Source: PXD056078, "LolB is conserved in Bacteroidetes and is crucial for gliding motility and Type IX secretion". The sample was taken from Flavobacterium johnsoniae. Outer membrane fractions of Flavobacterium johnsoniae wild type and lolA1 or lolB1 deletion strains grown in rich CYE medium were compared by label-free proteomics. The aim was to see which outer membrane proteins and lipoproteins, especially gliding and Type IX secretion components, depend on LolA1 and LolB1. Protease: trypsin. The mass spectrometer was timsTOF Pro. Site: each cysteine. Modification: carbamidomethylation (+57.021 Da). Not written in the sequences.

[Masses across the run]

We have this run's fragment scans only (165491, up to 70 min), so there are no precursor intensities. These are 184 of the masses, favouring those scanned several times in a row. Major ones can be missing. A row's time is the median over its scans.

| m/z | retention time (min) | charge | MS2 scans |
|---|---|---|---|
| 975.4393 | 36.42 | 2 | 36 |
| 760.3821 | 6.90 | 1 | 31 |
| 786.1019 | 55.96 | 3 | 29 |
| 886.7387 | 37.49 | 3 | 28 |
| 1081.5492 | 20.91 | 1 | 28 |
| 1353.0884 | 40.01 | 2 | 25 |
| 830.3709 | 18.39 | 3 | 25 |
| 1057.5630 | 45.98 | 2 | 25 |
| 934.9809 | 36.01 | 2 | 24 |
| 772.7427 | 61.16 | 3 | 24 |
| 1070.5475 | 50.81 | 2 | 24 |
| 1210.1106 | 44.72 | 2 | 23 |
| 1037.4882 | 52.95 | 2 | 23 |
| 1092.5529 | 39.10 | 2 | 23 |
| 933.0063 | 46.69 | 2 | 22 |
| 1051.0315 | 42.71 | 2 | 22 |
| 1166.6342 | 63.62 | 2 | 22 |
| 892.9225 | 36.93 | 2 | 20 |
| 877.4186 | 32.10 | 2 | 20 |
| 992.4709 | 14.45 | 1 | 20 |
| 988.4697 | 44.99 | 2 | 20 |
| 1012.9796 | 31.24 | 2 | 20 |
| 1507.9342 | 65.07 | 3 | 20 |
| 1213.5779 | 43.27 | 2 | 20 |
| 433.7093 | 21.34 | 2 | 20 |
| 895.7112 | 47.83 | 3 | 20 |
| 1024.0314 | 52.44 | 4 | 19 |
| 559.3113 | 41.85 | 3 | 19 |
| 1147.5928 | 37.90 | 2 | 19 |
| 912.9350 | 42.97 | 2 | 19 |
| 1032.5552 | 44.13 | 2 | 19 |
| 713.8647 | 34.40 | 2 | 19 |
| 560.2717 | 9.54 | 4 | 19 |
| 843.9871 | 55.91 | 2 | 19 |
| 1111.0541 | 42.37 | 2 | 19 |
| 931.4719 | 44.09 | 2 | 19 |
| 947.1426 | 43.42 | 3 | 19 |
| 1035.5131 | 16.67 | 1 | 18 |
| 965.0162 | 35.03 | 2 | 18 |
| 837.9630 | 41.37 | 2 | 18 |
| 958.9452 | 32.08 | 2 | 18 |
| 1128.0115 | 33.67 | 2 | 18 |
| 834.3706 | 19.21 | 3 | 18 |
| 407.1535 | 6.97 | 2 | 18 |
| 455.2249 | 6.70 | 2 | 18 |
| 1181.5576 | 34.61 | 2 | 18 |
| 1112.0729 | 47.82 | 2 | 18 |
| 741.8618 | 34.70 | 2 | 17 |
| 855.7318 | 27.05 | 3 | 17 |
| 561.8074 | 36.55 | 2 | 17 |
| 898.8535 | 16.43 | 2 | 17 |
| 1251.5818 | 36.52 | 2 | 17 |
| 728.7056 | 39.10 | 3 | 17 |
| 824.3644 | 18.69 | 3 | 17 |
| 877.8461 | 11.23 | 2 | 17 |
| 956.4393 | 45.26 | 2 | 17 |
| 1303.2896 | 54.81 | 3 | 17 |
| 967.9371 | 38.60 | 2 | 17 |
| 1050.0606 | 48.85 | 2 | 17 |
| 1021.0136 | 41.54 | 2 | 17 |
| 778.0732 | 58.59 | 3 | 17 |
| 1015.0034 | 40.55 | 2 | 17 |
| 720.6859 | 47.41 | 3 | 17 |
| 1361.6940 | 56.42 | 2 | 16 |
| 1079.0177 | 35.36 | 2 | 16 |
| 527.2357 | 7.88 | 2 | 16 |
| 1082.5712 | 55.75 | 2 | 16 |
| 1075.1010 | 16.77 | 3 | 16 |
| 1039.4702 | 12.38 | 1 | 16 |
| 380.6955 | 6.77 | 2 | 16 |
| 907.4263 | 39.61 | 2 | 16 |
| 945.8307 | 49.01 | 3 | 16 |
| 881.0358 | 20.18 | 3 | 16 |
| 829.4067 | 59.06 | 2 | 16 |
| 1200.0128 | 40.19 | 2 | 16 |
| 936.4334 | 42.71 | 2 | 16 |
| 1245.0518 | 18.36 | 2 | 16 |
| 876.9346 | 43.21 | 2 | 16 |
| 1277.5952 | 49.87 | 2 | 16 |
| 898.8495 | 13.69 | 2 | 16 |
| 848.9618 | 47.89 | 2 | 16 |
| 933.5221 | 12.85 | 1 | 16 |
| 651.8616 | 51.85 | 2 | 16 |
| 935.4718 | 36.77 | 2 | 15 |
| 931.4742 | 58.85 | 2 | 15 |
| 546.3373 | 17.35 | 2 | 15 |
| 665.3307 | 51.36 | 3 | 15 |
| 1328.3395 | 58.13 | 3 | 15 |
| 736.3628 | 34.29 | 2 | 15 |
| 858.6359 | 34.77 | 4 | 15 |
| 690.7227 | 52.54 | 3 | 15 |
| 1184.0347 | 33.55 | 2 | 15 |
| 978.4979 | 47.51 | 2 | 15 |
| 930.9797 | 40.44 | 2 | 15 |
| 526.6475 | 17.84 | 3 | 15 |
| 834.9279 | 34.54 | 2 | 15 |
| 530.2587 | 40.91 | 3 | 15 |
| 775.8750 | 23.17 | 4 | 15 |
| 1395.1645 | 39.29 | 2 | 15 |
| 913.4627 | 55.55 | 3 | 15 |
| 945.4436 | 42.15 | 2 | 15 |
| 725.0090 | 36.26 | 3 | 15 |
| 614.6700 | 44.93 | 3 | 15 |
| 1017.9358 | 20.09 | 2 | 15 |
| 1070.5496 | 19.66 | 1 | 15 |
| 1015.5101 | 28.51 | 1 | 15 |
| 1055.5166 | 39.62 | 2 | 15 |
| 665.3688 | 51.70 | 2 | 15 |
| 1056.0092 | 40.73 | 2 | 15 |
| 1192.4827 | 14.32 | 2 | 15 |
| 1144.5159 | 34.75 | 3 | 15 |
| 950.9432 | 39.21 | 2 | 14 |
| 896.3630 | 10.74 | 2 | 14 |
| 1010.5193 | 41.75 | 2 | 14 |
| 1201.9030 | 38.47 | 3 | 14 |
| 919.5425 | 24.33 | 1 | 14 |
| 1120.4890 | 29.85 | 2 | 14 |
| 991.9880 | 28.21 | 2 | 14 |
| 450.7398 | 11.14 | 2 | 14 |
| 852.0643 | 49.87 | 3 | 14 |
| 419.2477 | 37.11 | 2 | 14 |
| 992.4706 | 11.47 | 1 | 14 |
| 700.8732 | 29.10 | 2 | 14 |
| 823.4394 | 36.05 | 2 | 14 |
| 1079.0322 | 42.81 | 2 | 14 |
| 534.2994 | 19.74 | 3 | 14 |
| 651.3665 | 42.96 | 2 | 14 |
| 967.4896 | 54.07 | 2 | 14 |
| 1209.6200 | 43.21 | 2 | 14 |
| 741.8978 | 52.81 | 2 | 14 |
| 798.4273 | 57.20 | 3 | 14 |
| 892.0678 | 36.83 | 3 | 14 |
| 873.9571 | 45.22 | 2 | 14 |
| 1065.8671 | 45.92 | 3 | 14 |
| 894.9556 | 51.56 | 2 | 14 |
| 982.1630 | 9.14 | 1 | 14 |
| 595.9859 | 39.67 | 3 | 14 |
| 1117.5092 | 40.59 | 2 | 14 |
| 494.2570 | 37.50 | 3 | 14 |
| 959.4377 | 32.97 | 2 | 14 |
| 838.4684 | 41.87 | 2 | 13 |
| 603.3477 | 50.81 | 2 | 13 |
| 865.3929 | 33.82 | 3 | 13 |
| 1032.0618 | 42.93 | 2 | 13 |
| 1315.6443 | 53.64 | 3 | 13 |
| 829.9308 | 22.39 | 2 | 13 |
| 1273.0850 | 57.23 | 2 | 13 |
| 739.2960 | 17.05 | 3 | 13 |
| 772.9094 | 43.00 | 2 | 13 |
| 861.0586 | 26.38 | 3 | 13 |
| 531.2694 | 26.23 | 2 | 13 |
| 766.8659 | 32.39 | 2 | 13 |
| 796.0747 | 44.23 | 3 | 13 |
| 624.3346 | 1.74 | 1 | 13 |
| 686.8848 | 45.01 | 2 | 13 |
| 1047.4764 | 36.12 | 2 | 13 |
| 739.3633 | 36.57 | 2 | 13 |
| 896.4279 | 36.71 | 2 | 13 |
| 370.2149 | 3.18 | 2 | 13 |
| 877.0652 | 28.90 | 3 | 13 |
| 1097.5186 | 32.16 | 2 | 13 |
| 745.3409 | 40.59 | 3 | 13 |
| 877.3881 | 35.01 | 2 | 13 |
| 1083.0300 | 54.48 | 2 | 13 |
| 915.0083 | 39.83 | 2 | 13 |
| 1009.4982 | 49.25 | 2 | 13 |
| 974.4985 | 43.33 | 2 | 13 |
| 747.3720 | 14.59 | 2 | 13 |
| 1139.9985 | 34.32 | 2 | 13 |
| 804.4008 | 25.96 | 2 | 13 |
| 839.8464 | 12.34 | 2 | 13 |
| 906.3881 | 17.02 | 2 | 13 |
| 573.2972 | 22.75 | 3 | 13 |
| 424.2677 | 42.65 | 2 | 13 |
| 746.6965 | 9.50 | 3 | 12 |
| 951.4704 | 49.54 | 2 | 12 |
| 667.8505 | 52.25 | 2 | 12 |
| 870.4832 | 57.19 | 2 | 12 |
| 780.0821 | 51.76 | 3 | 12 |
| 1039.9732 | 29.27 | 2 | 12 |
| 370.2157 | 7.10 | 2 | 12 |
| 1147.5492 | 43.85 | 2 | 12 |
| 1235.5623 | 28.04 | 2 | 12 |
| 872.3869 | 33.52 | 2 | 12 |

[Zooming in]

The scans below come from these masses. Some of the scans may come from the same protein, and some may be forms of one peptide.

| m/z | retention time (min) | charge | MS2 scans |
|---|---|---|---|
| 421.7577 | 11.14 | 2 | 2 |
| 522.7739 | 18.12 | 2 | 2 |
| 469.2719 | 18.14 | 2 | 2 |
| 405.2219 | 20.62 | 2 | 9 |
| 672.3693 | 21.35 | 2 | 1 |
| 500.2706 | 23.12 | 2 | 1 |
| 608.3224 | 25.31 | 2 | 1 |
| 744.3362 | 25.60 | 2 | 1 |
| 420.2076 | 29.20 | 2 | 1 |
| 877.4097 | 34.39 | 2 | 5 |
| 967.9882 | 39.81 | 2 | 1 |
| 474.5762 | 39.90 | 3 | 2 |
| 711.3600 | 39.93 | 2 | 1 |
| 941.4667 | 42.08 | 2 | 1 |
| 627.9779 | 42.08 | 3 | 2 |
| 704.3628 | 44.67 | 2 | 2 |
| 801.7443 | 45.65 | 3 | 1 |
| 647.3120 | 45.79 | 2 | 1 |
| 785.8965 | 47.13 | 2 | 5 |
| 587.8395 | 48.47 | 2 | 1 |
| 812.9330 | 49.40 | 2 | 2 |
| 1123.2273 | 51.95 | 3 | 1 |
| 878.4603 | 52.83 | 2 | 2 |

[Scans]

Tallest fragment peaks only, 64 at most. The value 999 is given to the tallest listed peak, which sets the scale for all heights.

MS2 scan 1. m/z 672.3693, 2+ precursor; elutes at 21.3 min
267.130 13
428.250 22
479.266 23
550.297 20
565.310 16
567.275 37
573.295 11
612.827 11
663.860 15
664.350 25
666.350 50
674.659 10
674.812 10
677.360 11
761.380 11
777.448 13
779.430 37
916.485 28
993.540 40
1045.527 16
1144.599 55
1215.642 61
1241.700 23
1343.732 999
Interpreted peaks: 428.250 is b4; 565.310 is b5; 567.275 is y5; 663.860 is precursor-NH3^2+; 666.350 is y6; 777.448 is b7; 779.430 is y7; 916.485 is y8; 993.540 is b9; 1045.527 is y9; 1144.599 is y10; 1215.642 is y11; 1343.732 is precursor
Putative peptide: KAVEHIVSEFGK
Confidence: 0.99
From: NADP-dependent 3-hydroxy acid dehydrogenase YdfG (SAMN05444388_11671, A0A1M5VA69)

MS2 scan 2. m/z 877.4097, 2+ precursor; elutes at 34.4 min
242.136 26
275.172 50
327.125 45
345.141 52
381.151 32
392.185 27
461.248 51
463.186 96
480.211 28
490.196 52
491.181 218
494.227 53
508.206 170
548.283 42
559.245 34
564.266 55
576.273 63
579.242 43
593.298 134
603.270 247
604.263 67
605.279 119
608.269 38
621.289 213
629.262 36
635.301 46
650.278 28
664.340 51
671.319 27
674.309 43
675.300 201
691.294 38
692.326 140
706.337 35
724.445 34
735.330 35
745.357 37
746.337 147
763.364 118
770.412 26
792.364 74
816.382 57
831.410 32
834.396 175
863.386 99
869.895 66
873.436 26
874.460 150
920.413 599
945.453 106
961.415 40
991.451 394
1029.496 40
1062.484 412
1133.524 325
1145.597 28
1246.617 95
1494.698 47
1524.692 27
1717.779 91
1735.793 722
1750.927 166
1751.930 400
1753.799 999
Interpreted peaks: 635.301 is b6; 674.309 is b7-H2O; 692.326 is b7; 745.357 is b8-H2O; 763.364 is b8; 991.451 is y8; 1062.484 is y9; 1753.799 is precursor
Putative peptide: GESIFTGADDAEWLSR
Confidence: 0.30
From: a variant or close relative of Fumarate hydratase class I (Fjoh_0881, A5FLK6), if the peptide is right

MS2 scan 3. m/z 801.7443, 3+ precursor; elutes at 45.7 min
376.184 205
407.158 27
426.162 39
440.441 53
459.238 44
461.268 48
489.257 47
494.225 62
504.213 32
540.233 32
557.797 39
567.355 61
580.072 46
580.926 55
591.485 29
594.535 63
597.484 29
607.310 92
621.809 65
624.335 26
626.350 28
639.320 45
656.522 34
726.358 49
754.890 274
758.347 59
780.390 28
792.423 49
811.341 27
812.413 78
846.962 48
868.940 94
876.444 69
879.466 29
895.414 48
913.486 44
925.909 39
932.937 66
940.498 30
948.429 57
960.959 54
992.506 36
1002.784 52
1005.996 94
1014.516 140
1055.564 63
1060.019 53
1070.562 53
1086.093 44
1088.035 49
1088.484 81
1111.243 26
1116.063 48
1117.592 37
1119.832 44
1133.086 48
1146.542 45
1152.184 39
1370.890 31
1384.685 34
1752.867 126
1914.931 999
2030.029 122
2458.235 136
Interpreted peaks: 376.184 is b3; 407.158 is int. YQD; 754.890 is y12^2+; 780.390 is b6; 812.413 is y13^2+; 876.444 is y14^2+; 895.414 is b7; 960.959 is b16-NH3^2+; 1005.996 is y16-NH3^2+; 1014.516 is y16^2+; 1088.035 is y17^2+; 1914.931 is y15
Putative peptide: IDFIYQDPYPILKDDTQYR
Confidence: 0.90
From: Fumarate hydratase class I (Fjoh_0881, A5FLK6)

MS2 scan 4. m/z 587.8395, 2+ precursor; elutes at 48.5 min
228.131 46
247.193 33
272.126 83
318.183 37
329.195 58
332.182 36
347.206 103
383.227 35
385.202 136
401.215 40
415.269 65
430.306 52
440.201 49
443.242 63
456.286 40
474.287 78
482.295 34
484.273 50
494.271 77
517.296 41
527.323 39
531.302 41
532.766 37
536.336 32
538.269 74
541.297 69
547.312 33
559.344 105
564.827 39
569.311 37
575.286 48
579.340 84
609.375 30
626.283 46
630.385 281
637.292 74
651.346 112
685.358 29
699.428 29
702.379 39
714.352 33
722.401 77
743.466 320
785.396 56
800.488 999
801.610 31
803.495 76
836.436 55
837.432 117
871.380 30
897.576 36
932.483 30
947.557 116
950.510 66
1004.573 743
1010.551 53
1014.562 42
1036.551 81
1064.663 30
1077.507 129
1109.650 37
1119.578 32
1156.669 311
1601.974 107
Interpreted peaks: 228.131 is b3; 272.126 is int. AEA; 318.183 is int. IGF; 430.306 is y4; 474.287 is y9^2+; 494.271 is y10-NH3^2+; 559.344 is y5; 579.340 is precursor-NH3^2+; 630.385 is y6; 743.466 is y7; 800.488 is y8; 947.557 is y9; 1004.573 is y10; 1010.551 is b11-H2O
Putative peptide: GIGFGIAEALVK
Confidence: 0.90
From: NADP-dependent 3-hydroxy acid dehydrogenase YdfG (SAMN05444388_11671, A0A1M5VA69)

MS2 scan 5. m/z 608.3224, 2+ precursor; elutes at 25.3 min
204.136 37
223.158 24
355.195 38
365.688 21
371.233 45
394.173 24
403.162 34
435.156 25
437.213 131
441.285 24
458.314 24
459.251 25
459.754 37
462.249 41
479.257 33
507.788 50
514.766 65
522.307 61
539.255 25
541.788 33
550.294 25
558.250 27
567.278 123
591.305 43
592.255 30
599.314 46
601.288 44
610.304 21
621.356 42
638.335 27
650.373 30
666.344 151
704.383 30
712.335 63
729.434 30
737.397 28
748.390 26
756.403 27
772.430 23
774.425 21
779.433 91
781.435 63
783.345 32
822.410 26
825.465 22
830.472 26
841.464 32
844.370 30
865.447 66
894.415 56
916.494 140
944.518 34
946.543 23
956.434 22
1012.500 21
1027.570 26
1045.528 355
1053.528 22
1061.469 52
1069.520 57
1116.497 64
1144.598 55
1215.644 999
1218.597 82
Against scan 1, this peptide measures about 128.09 Da lighter. Shared peaks include scan 1's y5, y6, y7, y8, y9 and y10. Shifted by that mass: scan 1's b5 to 437.213 (b4 here), b9 to 865.447 (b8 here).
Interpreted peaks: 204.136 is y2; 437.213 is b4; 479.257 is int. VEHI; 514.766 is y9-NH3^2+; 550.294 is b5; 567.278 is y5; 599.314 is precursor-H2O^2+; 666.344 is y6; 779.433 is y7; 865.447 is b8; 916.494 is y8; 1012.500 is b9; 1045.528 is y9; 1069.520 is b10; 1144.598 is y10
Putative peptide: AVEHIVSEFGK
Confidence: 0.99
From: NADP-dependent 3-hydroxy acid dehydrogenase YdfG (SAMN05444388_11671, A0A1M5VA69)

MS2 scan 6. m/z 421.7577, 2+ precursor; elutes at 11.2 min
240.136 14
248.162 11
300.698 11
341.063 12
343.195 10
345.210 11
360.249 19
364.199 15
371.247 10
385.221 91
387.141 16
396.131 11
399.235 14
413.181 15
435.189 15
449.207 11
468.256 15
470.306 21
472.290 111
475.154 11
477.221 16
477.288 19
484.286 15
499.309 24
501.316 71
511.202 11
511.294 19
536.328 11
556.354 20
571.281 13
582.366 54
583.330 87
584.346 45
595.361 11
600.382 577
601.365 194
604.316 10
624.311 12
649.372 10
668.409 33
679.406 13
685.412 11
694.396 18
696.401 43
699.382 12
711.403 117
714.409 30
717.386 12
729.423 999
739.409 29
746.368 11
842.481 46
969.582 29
Interpreted peaks: 248.162 is y2; 300.698 is y5^2+; 345.210 is y3; 385.221 is int. EVR; 484.286 is y4-NH3; 501.316 is y4; 582.366 is y5-H2O; 595.361 is b5; 600.382 is y5; 668.409 is a6; 696.401 is b6; 711.403 is y6-H2O; 729.423 is y6
Putative peptide: IEVRPTK
Confidence: 0.99
From: NADP-dependent 3-hydroxy acid dehydrogenase YdfG (SAMN05444388_11671, A0A1M5VA69)

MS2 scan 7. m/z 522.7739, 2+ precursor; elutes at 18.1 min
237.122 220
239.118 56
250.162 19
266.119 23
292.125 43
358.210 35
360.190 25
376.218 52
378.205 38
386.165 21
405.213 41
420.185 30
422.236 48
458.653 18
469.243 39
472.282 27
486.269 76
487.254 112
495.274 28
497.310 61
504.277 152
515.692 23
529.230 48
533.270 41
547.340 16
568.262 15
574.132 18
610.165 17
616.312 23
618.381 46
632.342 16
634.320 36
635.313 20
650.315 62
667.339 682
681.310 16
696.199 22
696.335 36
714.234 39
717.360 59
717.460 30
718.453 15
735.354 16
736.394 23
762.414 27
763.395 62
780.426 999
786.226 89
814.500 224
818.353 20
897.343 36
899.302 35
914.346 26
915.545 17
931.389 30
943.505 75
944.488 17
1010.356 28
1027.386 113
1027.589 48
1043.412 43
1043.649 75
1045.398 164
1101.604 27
Interpreted peaks: 237.122 is a2; 358.210 is y3-H2O; 360.190 is b3-H2O; 376.218 is y3; 378.205 is b3; 405.213 is int. LYQ; 420.185 is int. YQQ; 486.269 is y4-H2O; 487.254 is y4-NH3; 504.277 is y4; 533.270 is int. LYQQ; 650.315 is y5-NH3; 667.339 is y5; 762.414 is y6-H2O; 763.395 is y6-NH3; 780.426 is y6; 943.505 is y7
Putative peptide: TYLYQQTK
Confidence: 0.99
From: Fumarate hydratase class I (Fjoh_0881, A5FLK6)
Probably co-isolated: KTPVAVSTIK, charge 2, m/z 522.32; its peaks: 497.310 is b5; 618.381 is y6; 814.500 is y8; 915.545 is y9

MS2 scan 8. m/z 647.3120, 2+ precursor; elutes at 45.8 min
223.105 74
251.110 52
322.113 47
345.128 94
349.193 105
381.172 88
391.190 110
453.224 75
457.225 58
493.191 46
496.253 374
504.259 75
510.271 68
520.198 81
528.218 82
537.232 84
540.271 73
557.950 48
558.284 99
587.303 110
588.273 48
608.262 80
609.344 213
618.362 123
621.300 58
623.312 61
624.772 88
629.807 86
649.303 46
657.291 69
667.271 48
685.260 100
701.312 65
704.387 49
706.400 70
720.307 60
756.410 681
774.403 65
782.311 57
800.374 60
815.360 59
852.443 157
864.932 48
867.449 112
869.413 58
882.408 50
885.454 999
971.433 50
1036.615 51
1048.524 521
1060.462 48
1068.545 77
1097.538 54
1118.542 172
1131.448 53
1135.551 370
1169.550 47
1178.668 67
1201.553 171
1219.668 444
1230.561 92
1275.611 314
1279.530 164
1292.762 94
Interpreted peaks: 349.193 is y3; 496.253 is y4; 520.198 is b5-H2O; 609.344 is y5; 667.271 is b6-H2O; 756.410 is y6; 867.449 is y7-H2O; 885.454 is y7; 1048.524 is y8; 1118.542 is y9-NH3; 1135.551 is y9
Putative peptide: GTSYEFLFMAK
Confidence: 0.99
From: Fumarate hydratase class I (Fjoh_0881, A5FLK6)

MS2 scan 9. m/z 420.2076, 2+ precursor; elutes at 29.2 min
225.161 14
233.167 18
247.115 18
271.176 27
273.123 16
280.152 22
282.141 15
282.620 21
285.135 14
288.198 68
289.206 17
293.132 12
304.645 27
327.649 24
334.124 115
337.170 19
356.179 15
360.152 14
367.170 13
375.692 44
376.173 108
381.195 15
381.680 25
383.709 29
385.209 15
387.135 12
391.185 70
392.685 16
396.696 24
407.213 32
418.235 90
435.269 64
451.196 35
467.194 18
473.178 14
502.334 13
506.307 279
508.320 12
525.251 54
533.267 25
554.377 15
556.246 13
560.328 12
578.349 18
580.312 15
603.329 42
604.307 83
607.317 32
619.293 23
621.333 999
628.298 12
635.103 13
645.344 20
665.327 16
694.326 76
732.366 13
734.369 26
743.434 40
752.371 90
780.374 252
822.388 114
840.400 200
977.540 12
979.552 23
Interpreted peaks: 271.176 is y2-NH3; 288.198 is y2; 387.135 is b4-H2O; 435.269 is y3; 506.307 is y4; 604.307 is y5-NH3; 621.333 is y5; 734.369 is y6-H2O; 752.371 is y6
Putative peptide: SMDAFIR
Confidence: 0.99
From: Fumarate hydratase class I (Fjoh_0881, A5FLK6)

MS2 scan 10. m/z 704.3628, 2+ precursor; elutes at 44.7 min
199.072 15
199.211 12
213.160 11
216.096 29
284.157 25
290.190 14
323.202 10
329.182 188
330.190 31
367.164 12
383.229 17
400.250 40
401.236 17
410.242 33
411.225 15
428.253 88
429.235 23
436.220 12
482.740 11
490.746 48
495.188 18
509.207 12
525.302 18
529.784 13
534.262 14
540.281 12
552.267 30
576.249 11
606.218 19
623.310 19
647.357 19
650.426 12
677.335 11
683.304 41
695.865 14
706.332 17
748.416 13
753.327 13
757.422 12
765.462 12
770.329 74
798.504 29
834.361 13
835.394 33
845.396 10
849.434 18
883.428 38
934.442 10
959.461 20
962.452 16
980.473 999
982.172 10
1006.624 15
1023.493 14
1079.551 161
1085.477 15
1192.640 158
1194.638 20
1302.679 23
Interpreted peaks: 199.072 is b2-NH3; 213.160 is int. IV; 216.096 is b2; 329.182 is b3; 410.242 is b4-H2O; 411.225 is b4-NH3; 428.253 is b4; 490.746 is y8^2+; 495.188 is int. SMFE; 525.302 is b5; 534.262 is y4-H2O; 540.281 is y9^2+; 552.267 is y4; 683.304 is y5; 753.327 is y6-NH3; 770.329 is y6; 883.428 is y7; 962.452 is y8-H2O; 980.473 is y8; 1079.551 is y9; 1192.640 is y10; 1302.679 is y11-H2O
Putative peptide: SQIVPISMFEEK
Confidence: 0.99
From: Fumarate hydratase class I (Fjoh_0881, A5FLK6)

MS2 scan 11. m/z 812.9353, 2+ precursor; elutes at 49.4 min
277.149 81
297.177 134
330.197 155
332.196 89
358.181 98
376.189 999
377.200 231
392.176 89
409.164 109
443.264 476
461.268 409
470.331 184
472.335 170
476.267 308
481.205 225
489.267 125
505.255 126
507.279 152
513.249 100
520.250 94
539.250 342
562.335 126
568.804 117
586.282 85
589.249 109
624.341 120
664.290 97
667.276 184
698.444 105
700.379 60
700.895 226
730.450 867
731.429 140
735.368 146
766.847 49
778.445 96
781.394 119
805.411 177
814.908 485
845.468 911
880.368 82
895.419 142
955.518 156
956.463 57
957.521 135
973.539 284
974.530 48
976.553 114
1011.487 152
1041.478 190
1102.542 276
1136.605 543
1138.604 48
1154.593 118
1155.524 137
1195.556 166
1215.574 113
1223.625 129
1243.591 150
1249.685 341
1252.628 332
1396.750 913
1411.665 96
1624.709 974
Interpreted peaks: 358.181 is b3-H2O; 376.189 is b3; 470.331 is y4; 489.267 is b4; 539.250 is int. DFIY; 568.804 is y9^2+; 730.450 is y6; 845.468 is y7; 895.419 is b7; 955.518 is y8-H2O; 973.539 is y8; 1136.605 is y9; 1155.524 is b9; 1249.685 is y10; 1396.750 is y11
Putative peptide: IDFIYQDPYPILK
Confidence: 0.99
From: Fumarate hydratase class I (Fjoh_0881, A5FLK6)

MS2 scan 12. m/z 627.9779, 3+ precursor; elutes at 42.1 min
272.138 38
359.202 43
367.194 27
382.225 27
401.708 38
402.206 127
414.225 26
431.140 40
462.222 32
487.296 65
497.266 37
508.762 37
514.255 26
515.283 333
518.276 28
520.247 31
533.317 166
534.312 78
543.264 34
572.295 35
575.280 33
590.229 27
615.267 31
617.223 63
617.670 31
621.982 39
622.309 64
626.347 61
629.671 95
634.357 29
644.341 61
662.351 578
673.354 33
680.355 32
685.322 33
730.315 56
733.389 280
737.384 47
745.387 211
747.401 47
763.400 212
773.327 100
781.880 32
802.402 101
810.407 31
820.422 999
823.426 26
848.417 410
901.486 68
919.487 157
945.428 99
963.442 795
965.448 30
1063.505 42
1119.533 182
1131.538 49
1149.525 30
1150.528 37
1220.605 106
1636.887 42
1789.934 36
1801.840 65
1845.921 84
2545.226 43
Interpreted peaks: 367.194 is y6^2+; 401.708 is b8-H2O^2+; 431.140 is int. DDAE; 508.762 is b10-H2O^2+; 515.283 is b5; 575.280 is b11^2+; 621.982 is precursor-H2O^3+; 622.309 is precursor-NH3^3+; 634.357 is a6; 644.341 is b6-H2O; 662.351 is b6; 733.389 is y6; 745.387 is b7-H2O; 763.400 is b7; 820.422 is b8; 848.417 is y7; 901.486 is b9-H2O; 919.487 is b9; 945.428 is y8-H2O; 963.442 is y8; 1119.533 is y10; 1131.538 is b11-H2O
Putative peptide: KGESIFTGVDDAEWLSK
Confidence: 0.99
From: Fumarate hydratase class I (Fjoh_0881, A5FLK6)

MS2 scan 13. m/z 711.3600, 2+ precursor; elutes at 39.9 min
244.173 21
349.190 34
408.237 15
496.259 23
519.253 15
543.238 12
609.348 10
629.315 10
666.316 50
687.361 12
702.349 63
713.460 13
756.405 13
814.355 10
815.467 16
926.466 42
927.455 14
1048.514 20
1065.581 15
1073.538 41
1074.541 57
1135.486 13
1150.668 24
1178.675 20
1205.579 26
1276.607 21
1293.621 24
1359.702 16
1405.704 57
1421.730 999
Compared with scan 8, this peptide measures about 128.10 Da heavier. Shared peaks include scan 8's y3, y4, y5, y6 and y8.
Interpreted peaks: 349.190 is y3; 496.259 is y4; 519.253 is b5-H2O; 609.348 is y5; 666.316 is b6; 702.349 is precursor-H2O^2+; 756.405 is y6; 926.466 is b8; 1048.514 is y8; 1073.538 is b9; 1276.607 is y11-NH3; 1293.621 is y11
Putative peptide: KGTSYEFLFMAK
Confidence: 0.99
From: Fumarate hydratase class I (Fjoh_0881, A5FLK6)

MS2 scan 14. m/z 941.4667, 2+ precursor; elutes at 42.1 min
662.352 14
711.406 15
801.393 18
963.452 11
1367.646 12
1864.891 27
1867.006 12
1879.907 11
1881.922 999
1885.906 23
Interpreted peaks: 662.352 is b6; 963.452 is y8; 1367.646 is y12; 1881.922 is precursor
Putative peptide: KGESIFTGVDDAEWLSK
Confidence: 0.60
From: Fumarate hydratase class I (Fjoh_0881, A5FLK6), if the peptide is right

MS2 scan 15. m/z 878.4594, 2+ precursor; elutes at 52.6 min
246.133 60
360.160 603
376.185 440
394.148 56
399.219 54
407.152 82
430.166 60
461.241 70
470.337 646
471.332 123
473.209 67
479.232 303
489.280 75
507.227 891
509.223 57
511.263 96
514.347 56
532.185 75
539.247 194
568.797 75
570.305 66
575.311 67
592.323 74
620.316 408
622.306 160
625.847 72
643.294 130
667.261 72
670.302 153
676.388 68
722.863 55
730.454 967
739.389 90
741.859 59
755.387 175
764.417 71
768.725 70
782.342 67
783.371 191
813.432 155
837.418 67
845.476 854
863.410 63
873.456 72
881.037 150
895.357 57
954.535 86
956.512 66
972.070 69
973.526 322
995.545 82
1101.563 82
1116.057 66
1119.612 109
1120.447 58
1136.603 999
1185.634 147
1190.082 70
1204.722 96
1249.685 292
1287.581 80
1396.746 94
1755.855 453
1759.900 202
Against scan 11, this peptide measures about 131.05 Da heavier. Recurring here: scan 11's y4, y6, y7, y8, y9, y9^2+, y10 and y11. Shifted by that mass: that scan's b3 to 507.227 (b4 here), b4 to 620.316 (b5 here).
Interpreted peaks: 360.160 is b3; 376.185 is int. IDF; 470.337 is y4; 479.232 is a4; 507.227 is b4; 539.247 is int. DFIY; 568.797 is y9^2+; 620.316 is b5; 730.454 is y6; 783.371 is b6; 845.476 is y7; 956.512 is y8-NH3; 973.526 is y8; 1136.603 is y9; 1249.685 is y10; 1396.746 is y11
Putative peptide: MIDFIYQDPYPILK
Confidence: 0.99
From: Fumarate hydratase class I (Fjoh_0881, A5FLK6)

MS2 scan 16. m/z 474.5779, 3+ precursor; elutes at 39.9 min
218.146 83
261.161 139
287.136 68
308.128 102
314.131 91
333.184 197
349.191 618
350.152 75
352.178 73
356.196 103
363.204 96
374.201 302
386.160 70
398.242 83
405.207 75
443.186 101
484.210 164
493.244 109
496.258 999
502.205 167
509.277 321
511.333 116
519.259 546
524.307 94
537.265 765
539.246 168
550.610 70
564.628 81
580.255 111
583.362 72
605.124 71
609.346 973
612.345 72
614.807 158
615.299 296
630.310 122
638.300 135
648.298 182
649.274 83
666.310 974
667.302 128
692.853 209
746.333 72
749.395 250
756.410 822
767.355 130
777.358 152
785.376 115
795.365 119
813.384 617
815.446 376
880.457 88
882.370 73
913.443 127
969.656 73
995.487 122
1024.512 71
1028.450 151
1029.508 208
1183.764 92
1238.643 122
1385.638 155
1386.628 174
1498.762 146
The same neutral mass as scan 13, in a different charge state and at about the same time. Shared peaks include scan 13's b6, y3, y4, y5 and y6.
Interpreted peaks: 218.146 is y2; 261.161 is int. FL; 349.191 is y3; 350.152 is int. FMA; 356.196 is b4-H2O; 374.201 is b4; 496.258 is y4; 519.259 is b5-H2O; 537.265 is b5; 609.346 is y5; 638.300 is b11^2+; 648.298 is b6-H2O; 649.274 is b6-NH3; 666.310 is b6; 756.410 is y6; 785.376 is a7; 795.365 is b7-H2O; 813.384 is b7
Putative peptide: KGTSYEFLFMAK
Confidence: 0.99
From: Fumarate hydratase class I (Fjoh_0881, A5FLK6)

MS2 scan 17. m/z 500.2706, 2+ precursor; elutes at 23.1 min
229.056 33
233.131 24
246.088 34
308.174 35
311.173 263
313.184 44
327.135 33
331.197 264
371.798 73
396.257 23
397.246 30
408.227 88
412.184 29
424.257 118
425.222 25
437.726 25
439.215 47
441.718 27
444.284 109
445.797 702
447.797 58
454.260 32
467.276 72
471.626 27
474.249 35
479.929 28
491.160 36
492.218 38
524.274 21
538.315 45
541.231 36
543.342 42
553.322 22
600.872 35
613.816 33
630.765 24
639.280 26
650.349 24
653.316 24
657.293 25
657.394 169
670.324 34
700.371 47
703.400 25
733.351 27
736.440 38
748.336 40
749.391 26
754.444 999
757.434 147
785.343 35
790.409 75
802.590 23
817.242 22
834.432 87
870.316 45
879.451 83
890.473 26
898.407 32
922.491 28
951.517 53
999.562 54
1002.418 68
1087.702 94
Interpreted peaks: 246.088 is b2; 311.173 is int. PNV; 313.184 is y3-H2O; 331.197 is y3; 397.246 is int. VLPS; 424.257 is int. PNVL; 444.284 is y4; 543.342 is y5; 657.394 is y6; 736.440 is y7-H2O; 754.444 is y7
Putative peptide: MNPNVLPSK
Confidence: 0.99
From: NADP-dependent 3-hydroxy acid dehydrogenase YdfG (SAMN05444388_11671, A0A1M5VA69)

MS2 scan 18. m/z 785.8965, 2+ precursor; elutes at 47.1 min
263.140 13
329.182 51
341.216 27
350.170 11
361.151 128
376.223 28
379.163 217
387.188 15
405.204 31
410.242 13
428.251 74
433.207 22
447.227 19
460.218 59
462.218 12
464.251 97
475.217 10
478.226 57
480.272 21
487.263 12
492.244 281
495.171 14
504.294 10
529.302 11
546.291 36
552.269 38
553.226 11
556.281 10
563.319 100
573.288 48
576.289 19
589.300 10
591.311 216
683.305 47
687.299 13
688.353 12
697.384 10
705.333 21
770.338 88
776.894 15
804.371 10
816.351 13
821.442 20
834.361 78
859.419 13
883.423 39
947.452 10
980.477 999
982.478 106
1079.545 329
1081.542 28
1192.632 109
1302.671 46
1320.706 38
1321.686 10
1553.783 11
Compared with scan 10, this peptide measures about 163.07 Da heavier. Recurring here: that scan's y4, y5, y6, y7, y8, y9 and y10. Moved by the same mass: that scan's b2 to 379.163 (b3 here), b3 to 492.244 (b4 here), b4 to 591.311 (b5 here), b5 to 688.353 (b6 here).
Interpreted peaks: 329.182 is int. SQI; 341.216 is int. QIV; 361.151 is b3-H2O; 379.163 is b3; 387.188 is y3-H2O; 405.204 is y3; 428.251 is int. SQIV; 433.207 is y7-H2O^2+; 464.251 is a4; 475.217 is b4-NH3; 492.244 is b4; 552.269 is y4; 563.319 is a5; 576.289 is int. PISMF; 591.311 is b5; 683.305 is y5; 688.353 is b6; 705.333 is int. PISMFE; 770.338 is y6; 776.894 is precursor-H2O^2+; 883.423 is y7; 980.477 is y8; 1079.545 is y9; 1192.632 is y10; 1302.671 is y11-H2O; 1320.706 is y11
Putative peptide: YSQIVPISMFEEK
Confidence: 0.99
From: Fumarate hydratase class I (Fjoh_0881, A5FLK6)

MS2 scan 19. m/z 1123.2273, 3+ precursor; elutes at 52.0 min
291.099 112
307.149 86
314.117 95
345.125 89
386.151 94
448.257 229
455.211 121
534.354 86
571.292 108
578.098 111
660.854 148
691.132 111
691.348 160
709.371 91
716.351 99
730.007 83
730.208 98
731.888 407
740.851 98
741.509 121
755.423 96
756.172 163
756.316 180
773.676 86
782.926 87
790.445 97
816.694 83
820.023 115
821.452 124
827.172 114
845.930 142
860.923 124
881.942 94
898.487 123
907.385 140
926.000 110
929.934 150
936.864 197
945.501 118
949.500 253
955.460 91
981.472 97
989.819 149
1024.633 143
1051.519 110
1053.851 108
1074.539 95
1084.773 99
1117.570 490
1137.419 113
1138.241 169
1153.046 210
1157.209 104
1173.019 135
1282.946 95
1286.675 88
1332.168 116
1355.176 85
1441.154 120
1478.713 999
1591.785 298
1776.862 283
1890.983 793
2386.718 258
Interpreted peaks: 448.257 is y4; 691.348 is b6-NH3; 790.445 is y8; 821.452 is b7; 949.500 is b8; 1117.570 is precursor-NH3^3+; 1153.046 is y23^2+; 1478.713 is y14; 1591.785 is b15; 1776.862 is b17
Putative peptide: FVAYNLLQNASVAAEGQLPSCQDTGTAIVMAK
Confidence: 0.90
From: Fumarate hydratase class I (Fjoh_0881, A5FLK6)

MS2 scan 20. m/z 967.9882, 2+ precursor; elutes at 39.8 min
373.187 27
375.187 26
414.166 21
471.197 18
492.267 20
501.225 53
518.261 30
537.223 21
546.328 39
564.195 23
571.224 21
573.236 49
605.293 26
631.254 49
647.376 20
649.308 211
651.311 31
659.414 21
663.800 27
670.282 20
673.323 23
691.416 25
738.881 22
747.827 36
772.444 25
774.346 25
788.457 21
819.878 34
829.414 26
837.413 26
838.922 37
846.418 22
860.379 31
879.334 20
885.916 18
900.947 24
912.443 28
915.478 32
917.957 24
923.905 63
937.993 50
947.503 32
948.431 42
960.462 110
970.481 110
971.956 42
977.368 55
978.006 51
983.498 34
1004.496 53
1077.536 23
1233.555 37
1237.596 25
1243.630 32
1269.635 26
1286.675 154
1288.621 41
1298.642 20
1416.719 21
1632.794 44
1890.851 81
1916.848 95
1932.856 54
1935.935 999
Interpreted peaks: 546.328 is y5; 649.308 is b5; 659.414 is y6; 788.457 is y7; 837.413 is y15-NH3^2+; 1269.635 is y12-NH3; 1286.675 is y12
Putative peptide: LMQFEPNASEEIQIASK
Confidence: 0.90
From: DUF4202 domain-containing protein (SAMN05444388_102154, A0A1M5IM70)

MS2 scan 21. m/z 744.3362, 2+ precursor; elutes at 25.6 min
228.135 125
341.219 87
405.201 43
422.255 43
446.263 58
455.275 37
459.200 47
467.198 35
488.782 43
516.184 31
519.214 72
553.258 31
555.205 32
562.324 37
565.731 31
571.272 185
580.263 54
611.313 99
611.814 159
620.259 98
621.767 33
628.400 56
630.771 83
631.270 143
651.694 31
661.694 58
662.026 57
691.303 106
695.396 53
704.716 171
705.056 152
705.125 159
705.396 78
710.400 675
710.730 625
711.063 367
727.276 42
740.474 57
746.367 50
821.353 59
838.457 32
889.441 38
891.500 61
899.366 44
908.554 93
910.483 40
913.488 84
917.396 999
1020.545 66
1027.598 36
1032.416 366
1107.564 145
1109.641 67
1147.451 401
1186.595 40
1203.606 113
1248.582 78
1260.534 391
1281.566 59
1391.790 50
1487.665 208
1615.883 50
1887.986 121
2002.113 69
Interpreted peaks: 228.135 is b2; 341.219 is b3; 459.200 is y8^2+; 519.214 is y4; 553.258 is b5-H2O; 571.272 is b5; 620.259 is y5; 621.767 is y11-H2O^2+; 630.771 is y11^2+; 691.303 is y6; 917.396 is y8; 1032.416 is y9; 1147.451 is y10; 1260.534 is y11; 1487.665 is precursor
Putative peptide: NILDDPEATDNDR
Confidence: 0.99
From: Fumarate hydratase class I (Fjoh_0881, A5FLK6)

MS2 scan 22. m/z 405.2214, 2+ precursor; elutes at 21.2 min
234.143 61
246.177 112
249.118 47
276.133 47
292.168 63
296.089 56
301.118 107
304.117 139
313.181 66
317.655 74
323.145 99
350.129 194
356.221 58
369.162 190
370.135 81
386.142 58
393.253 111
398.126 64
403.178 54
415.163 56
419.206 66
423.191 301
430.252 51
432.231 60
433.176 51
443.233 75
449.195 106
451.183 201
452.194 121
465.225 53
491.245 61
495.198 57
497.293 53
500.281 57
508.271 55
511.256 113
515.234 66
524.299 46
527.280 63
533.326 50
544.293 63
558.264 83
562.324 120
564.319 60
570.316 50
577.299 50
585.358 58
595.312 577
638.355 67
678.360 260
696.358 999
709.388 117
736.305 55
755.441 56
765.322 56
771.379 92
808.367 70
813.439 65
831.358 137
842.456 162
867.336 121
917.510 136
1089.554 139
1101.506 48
Interpreted peaks: 246.177 is y2; 304.117 is int. TSD; 393.253 is y3; 451.183 is int. TSDF; 491.245 is y4-NH3; 508.271 is y4; 577.299 is y5-H2O; 595.312 is y5; 696.358 is y6
Putative peptide: ITSDFVK
Confidence: 0.90
From: Fumarate hydratase class I (Fjoh_0881, A5FLK6)

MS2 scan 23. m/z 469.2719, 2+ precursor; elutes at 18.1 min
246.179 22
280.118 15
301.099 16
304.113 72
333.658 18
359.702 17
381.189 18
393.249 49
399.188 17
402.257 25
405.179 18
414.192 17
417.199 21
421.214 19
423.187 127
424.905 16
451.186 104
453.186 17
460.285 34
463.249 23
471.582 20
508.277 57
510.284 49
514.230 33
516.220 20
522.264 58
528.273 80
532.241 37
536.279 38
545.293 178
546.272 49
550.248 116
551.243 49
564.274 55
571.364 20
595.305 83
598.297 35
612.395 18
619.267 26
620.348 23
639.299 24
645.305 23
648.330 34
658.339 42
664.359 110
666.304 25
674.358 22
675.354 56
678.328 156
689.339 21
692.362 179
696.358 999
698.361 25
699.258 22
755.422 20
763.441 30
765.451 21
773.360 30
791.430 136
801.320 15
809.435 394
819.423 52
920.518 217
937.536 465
Relative to scan 22, this peptide measures about 128.10 Da heavier. Recurring here: that scan's y2, y3, y4, y5 and y6.
Interpreted peaks: 246.179 is y2; 304.113 is int. TSD; 393.249 is y3; 417.199 is int. ITSD; 451.186 is int. TSDF; 508.277 is y4; 528.273 is b5-NH3; 545.293 is b5; 595.305 is y5; 674.358 is b6-H2O; 692.362 is b6; 696.358 is y6; 791.430 is b7; 809.435 is y7; 937.536 is precursor
Putative peptide: KITSDFVK
Confidence: 0.99
From: Fumarate hydratase class I (Fjoh_0881, A5FLK6)

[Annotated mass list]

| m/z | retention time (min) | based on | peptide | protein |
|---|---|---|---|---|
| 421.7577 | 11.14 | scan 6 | IEVRPTK | NADP-dependent 3-hydroxy acid dehydrogenase YdfG (A0A1M5VA69) |
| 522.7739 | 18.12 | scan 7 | TYLYQQTK | Fumarate hydratase class I (A5FLK6) |
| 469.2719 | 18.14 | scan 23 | KITSDFVK | Fumarate hydratase class I (A5FLK6) |
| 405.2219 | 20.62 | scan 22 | ITSDFVK | Fumarate hydratase class I (A5FLK6) |
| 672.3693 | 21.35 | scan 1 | KAVEHIVSEFGK | NADP-dependent 3-hydroxy acid dehydrogenase YdfG (A0A1M5VA69) |
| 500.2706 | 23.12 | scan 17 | MNPNVLPSK | NADP-dependent 3-hydroxy acid dehydrogenase YdfG (A0A1M5VA69) |
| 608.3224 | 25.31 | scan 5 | AVEHIVSEFGK | NADP-dependent 3-hydroxy acid dehydrogenase YdfG (A0A1M5VA69) |
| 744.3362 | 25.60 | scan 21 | NILDDPEATDNDR | Fumarate hydratase class I (A5FLK6) |
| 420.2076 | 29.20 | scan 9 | SMDAFIR | Fumarate hydratase class I (A5FLK6) |
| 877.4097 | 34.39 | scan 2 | GESIFTGADDAEWLSR (only a guess) | a variant or close relative of Fumarate hydratase class I (A5FLK6), if the peptide is right |
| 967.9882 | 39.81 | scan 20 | LMQFEPNASEEIQIASK | DUF4202 domain-containing protein (A0A1M5IM70) |
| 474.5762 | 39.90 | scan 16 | KGTSYEFLFMAK | Fumarate hydratase class I (A5FLK6) |
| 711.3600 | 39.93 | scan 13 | KGTSYEFLFMAK | Fumarate hydratase class I (A5FLK6) |
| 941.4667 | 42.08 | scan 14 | KGESIFTGVDDAEWLSK (uncertain) | Fumarate hydratase class I (A5FLK6), if the peptide is right |
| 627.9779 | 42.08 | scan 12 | KGESIFTGVDDAEWLSK | Fumarate hydratase class I (A5FLK6) |
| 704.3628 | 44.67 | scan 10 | SQIVPISMFEEK | Fumarate hydratase class I (A5FLK6) |
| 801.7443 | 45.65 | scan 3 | IDFIYQDPYPILKDDTQYR | Fumarate hydratase class I (A5FLK6) |
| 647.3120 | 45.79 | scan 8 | GTSYEFLFMAK | Fumarate hydratase class I (A5FLK6) |
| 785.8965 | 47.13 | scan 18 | YSQIVPISMFEEK | Fumarate hydratase class I (A5FLK6) |
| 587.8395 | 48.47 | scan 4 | GIGFGIAEALVK | NADP-dependent 3-hydroxy acid dehydrogenase YdfG (A0A1M5VA69) |
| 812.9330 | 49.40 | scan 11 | IDFIYQDPYPILK | Fumarate hydratase class I (A5FLK6) |
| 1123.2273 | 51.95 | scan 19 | FVAYNLLQNASVAAEGQLPSCQDTGTAIVMAK | Fumarate hydratase class I (A5FLK6) |
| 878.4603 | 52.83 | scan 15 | MIDFIYQDPYPILK | Fumarate hydratase class I (A5FLK6) |

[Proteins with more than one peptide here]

- Scans 1, 4, 5, 6 and 17: 5 peptides of NADP-dependent 3-hydroxy acid dehydrogenase YdfG (SAMN05444388_11671, A0A1M5VA69). These scans cover residues 17-28, 70-81 and 217-232 of its 234 residues.
- Scans 3, 7, 8, 9, 10, 11, 12, 13, 15, 16, 18, 19, 21, 22 and 23: 14 peptides of Fumarate hydratase class I (Fjoh_0881, A5FLK6). These scans cover residues 1-28, 70-131, 144-156, 172-183, 191-198 and 205-211 of its 534 residues. Scans 2 and 14 may belong here too.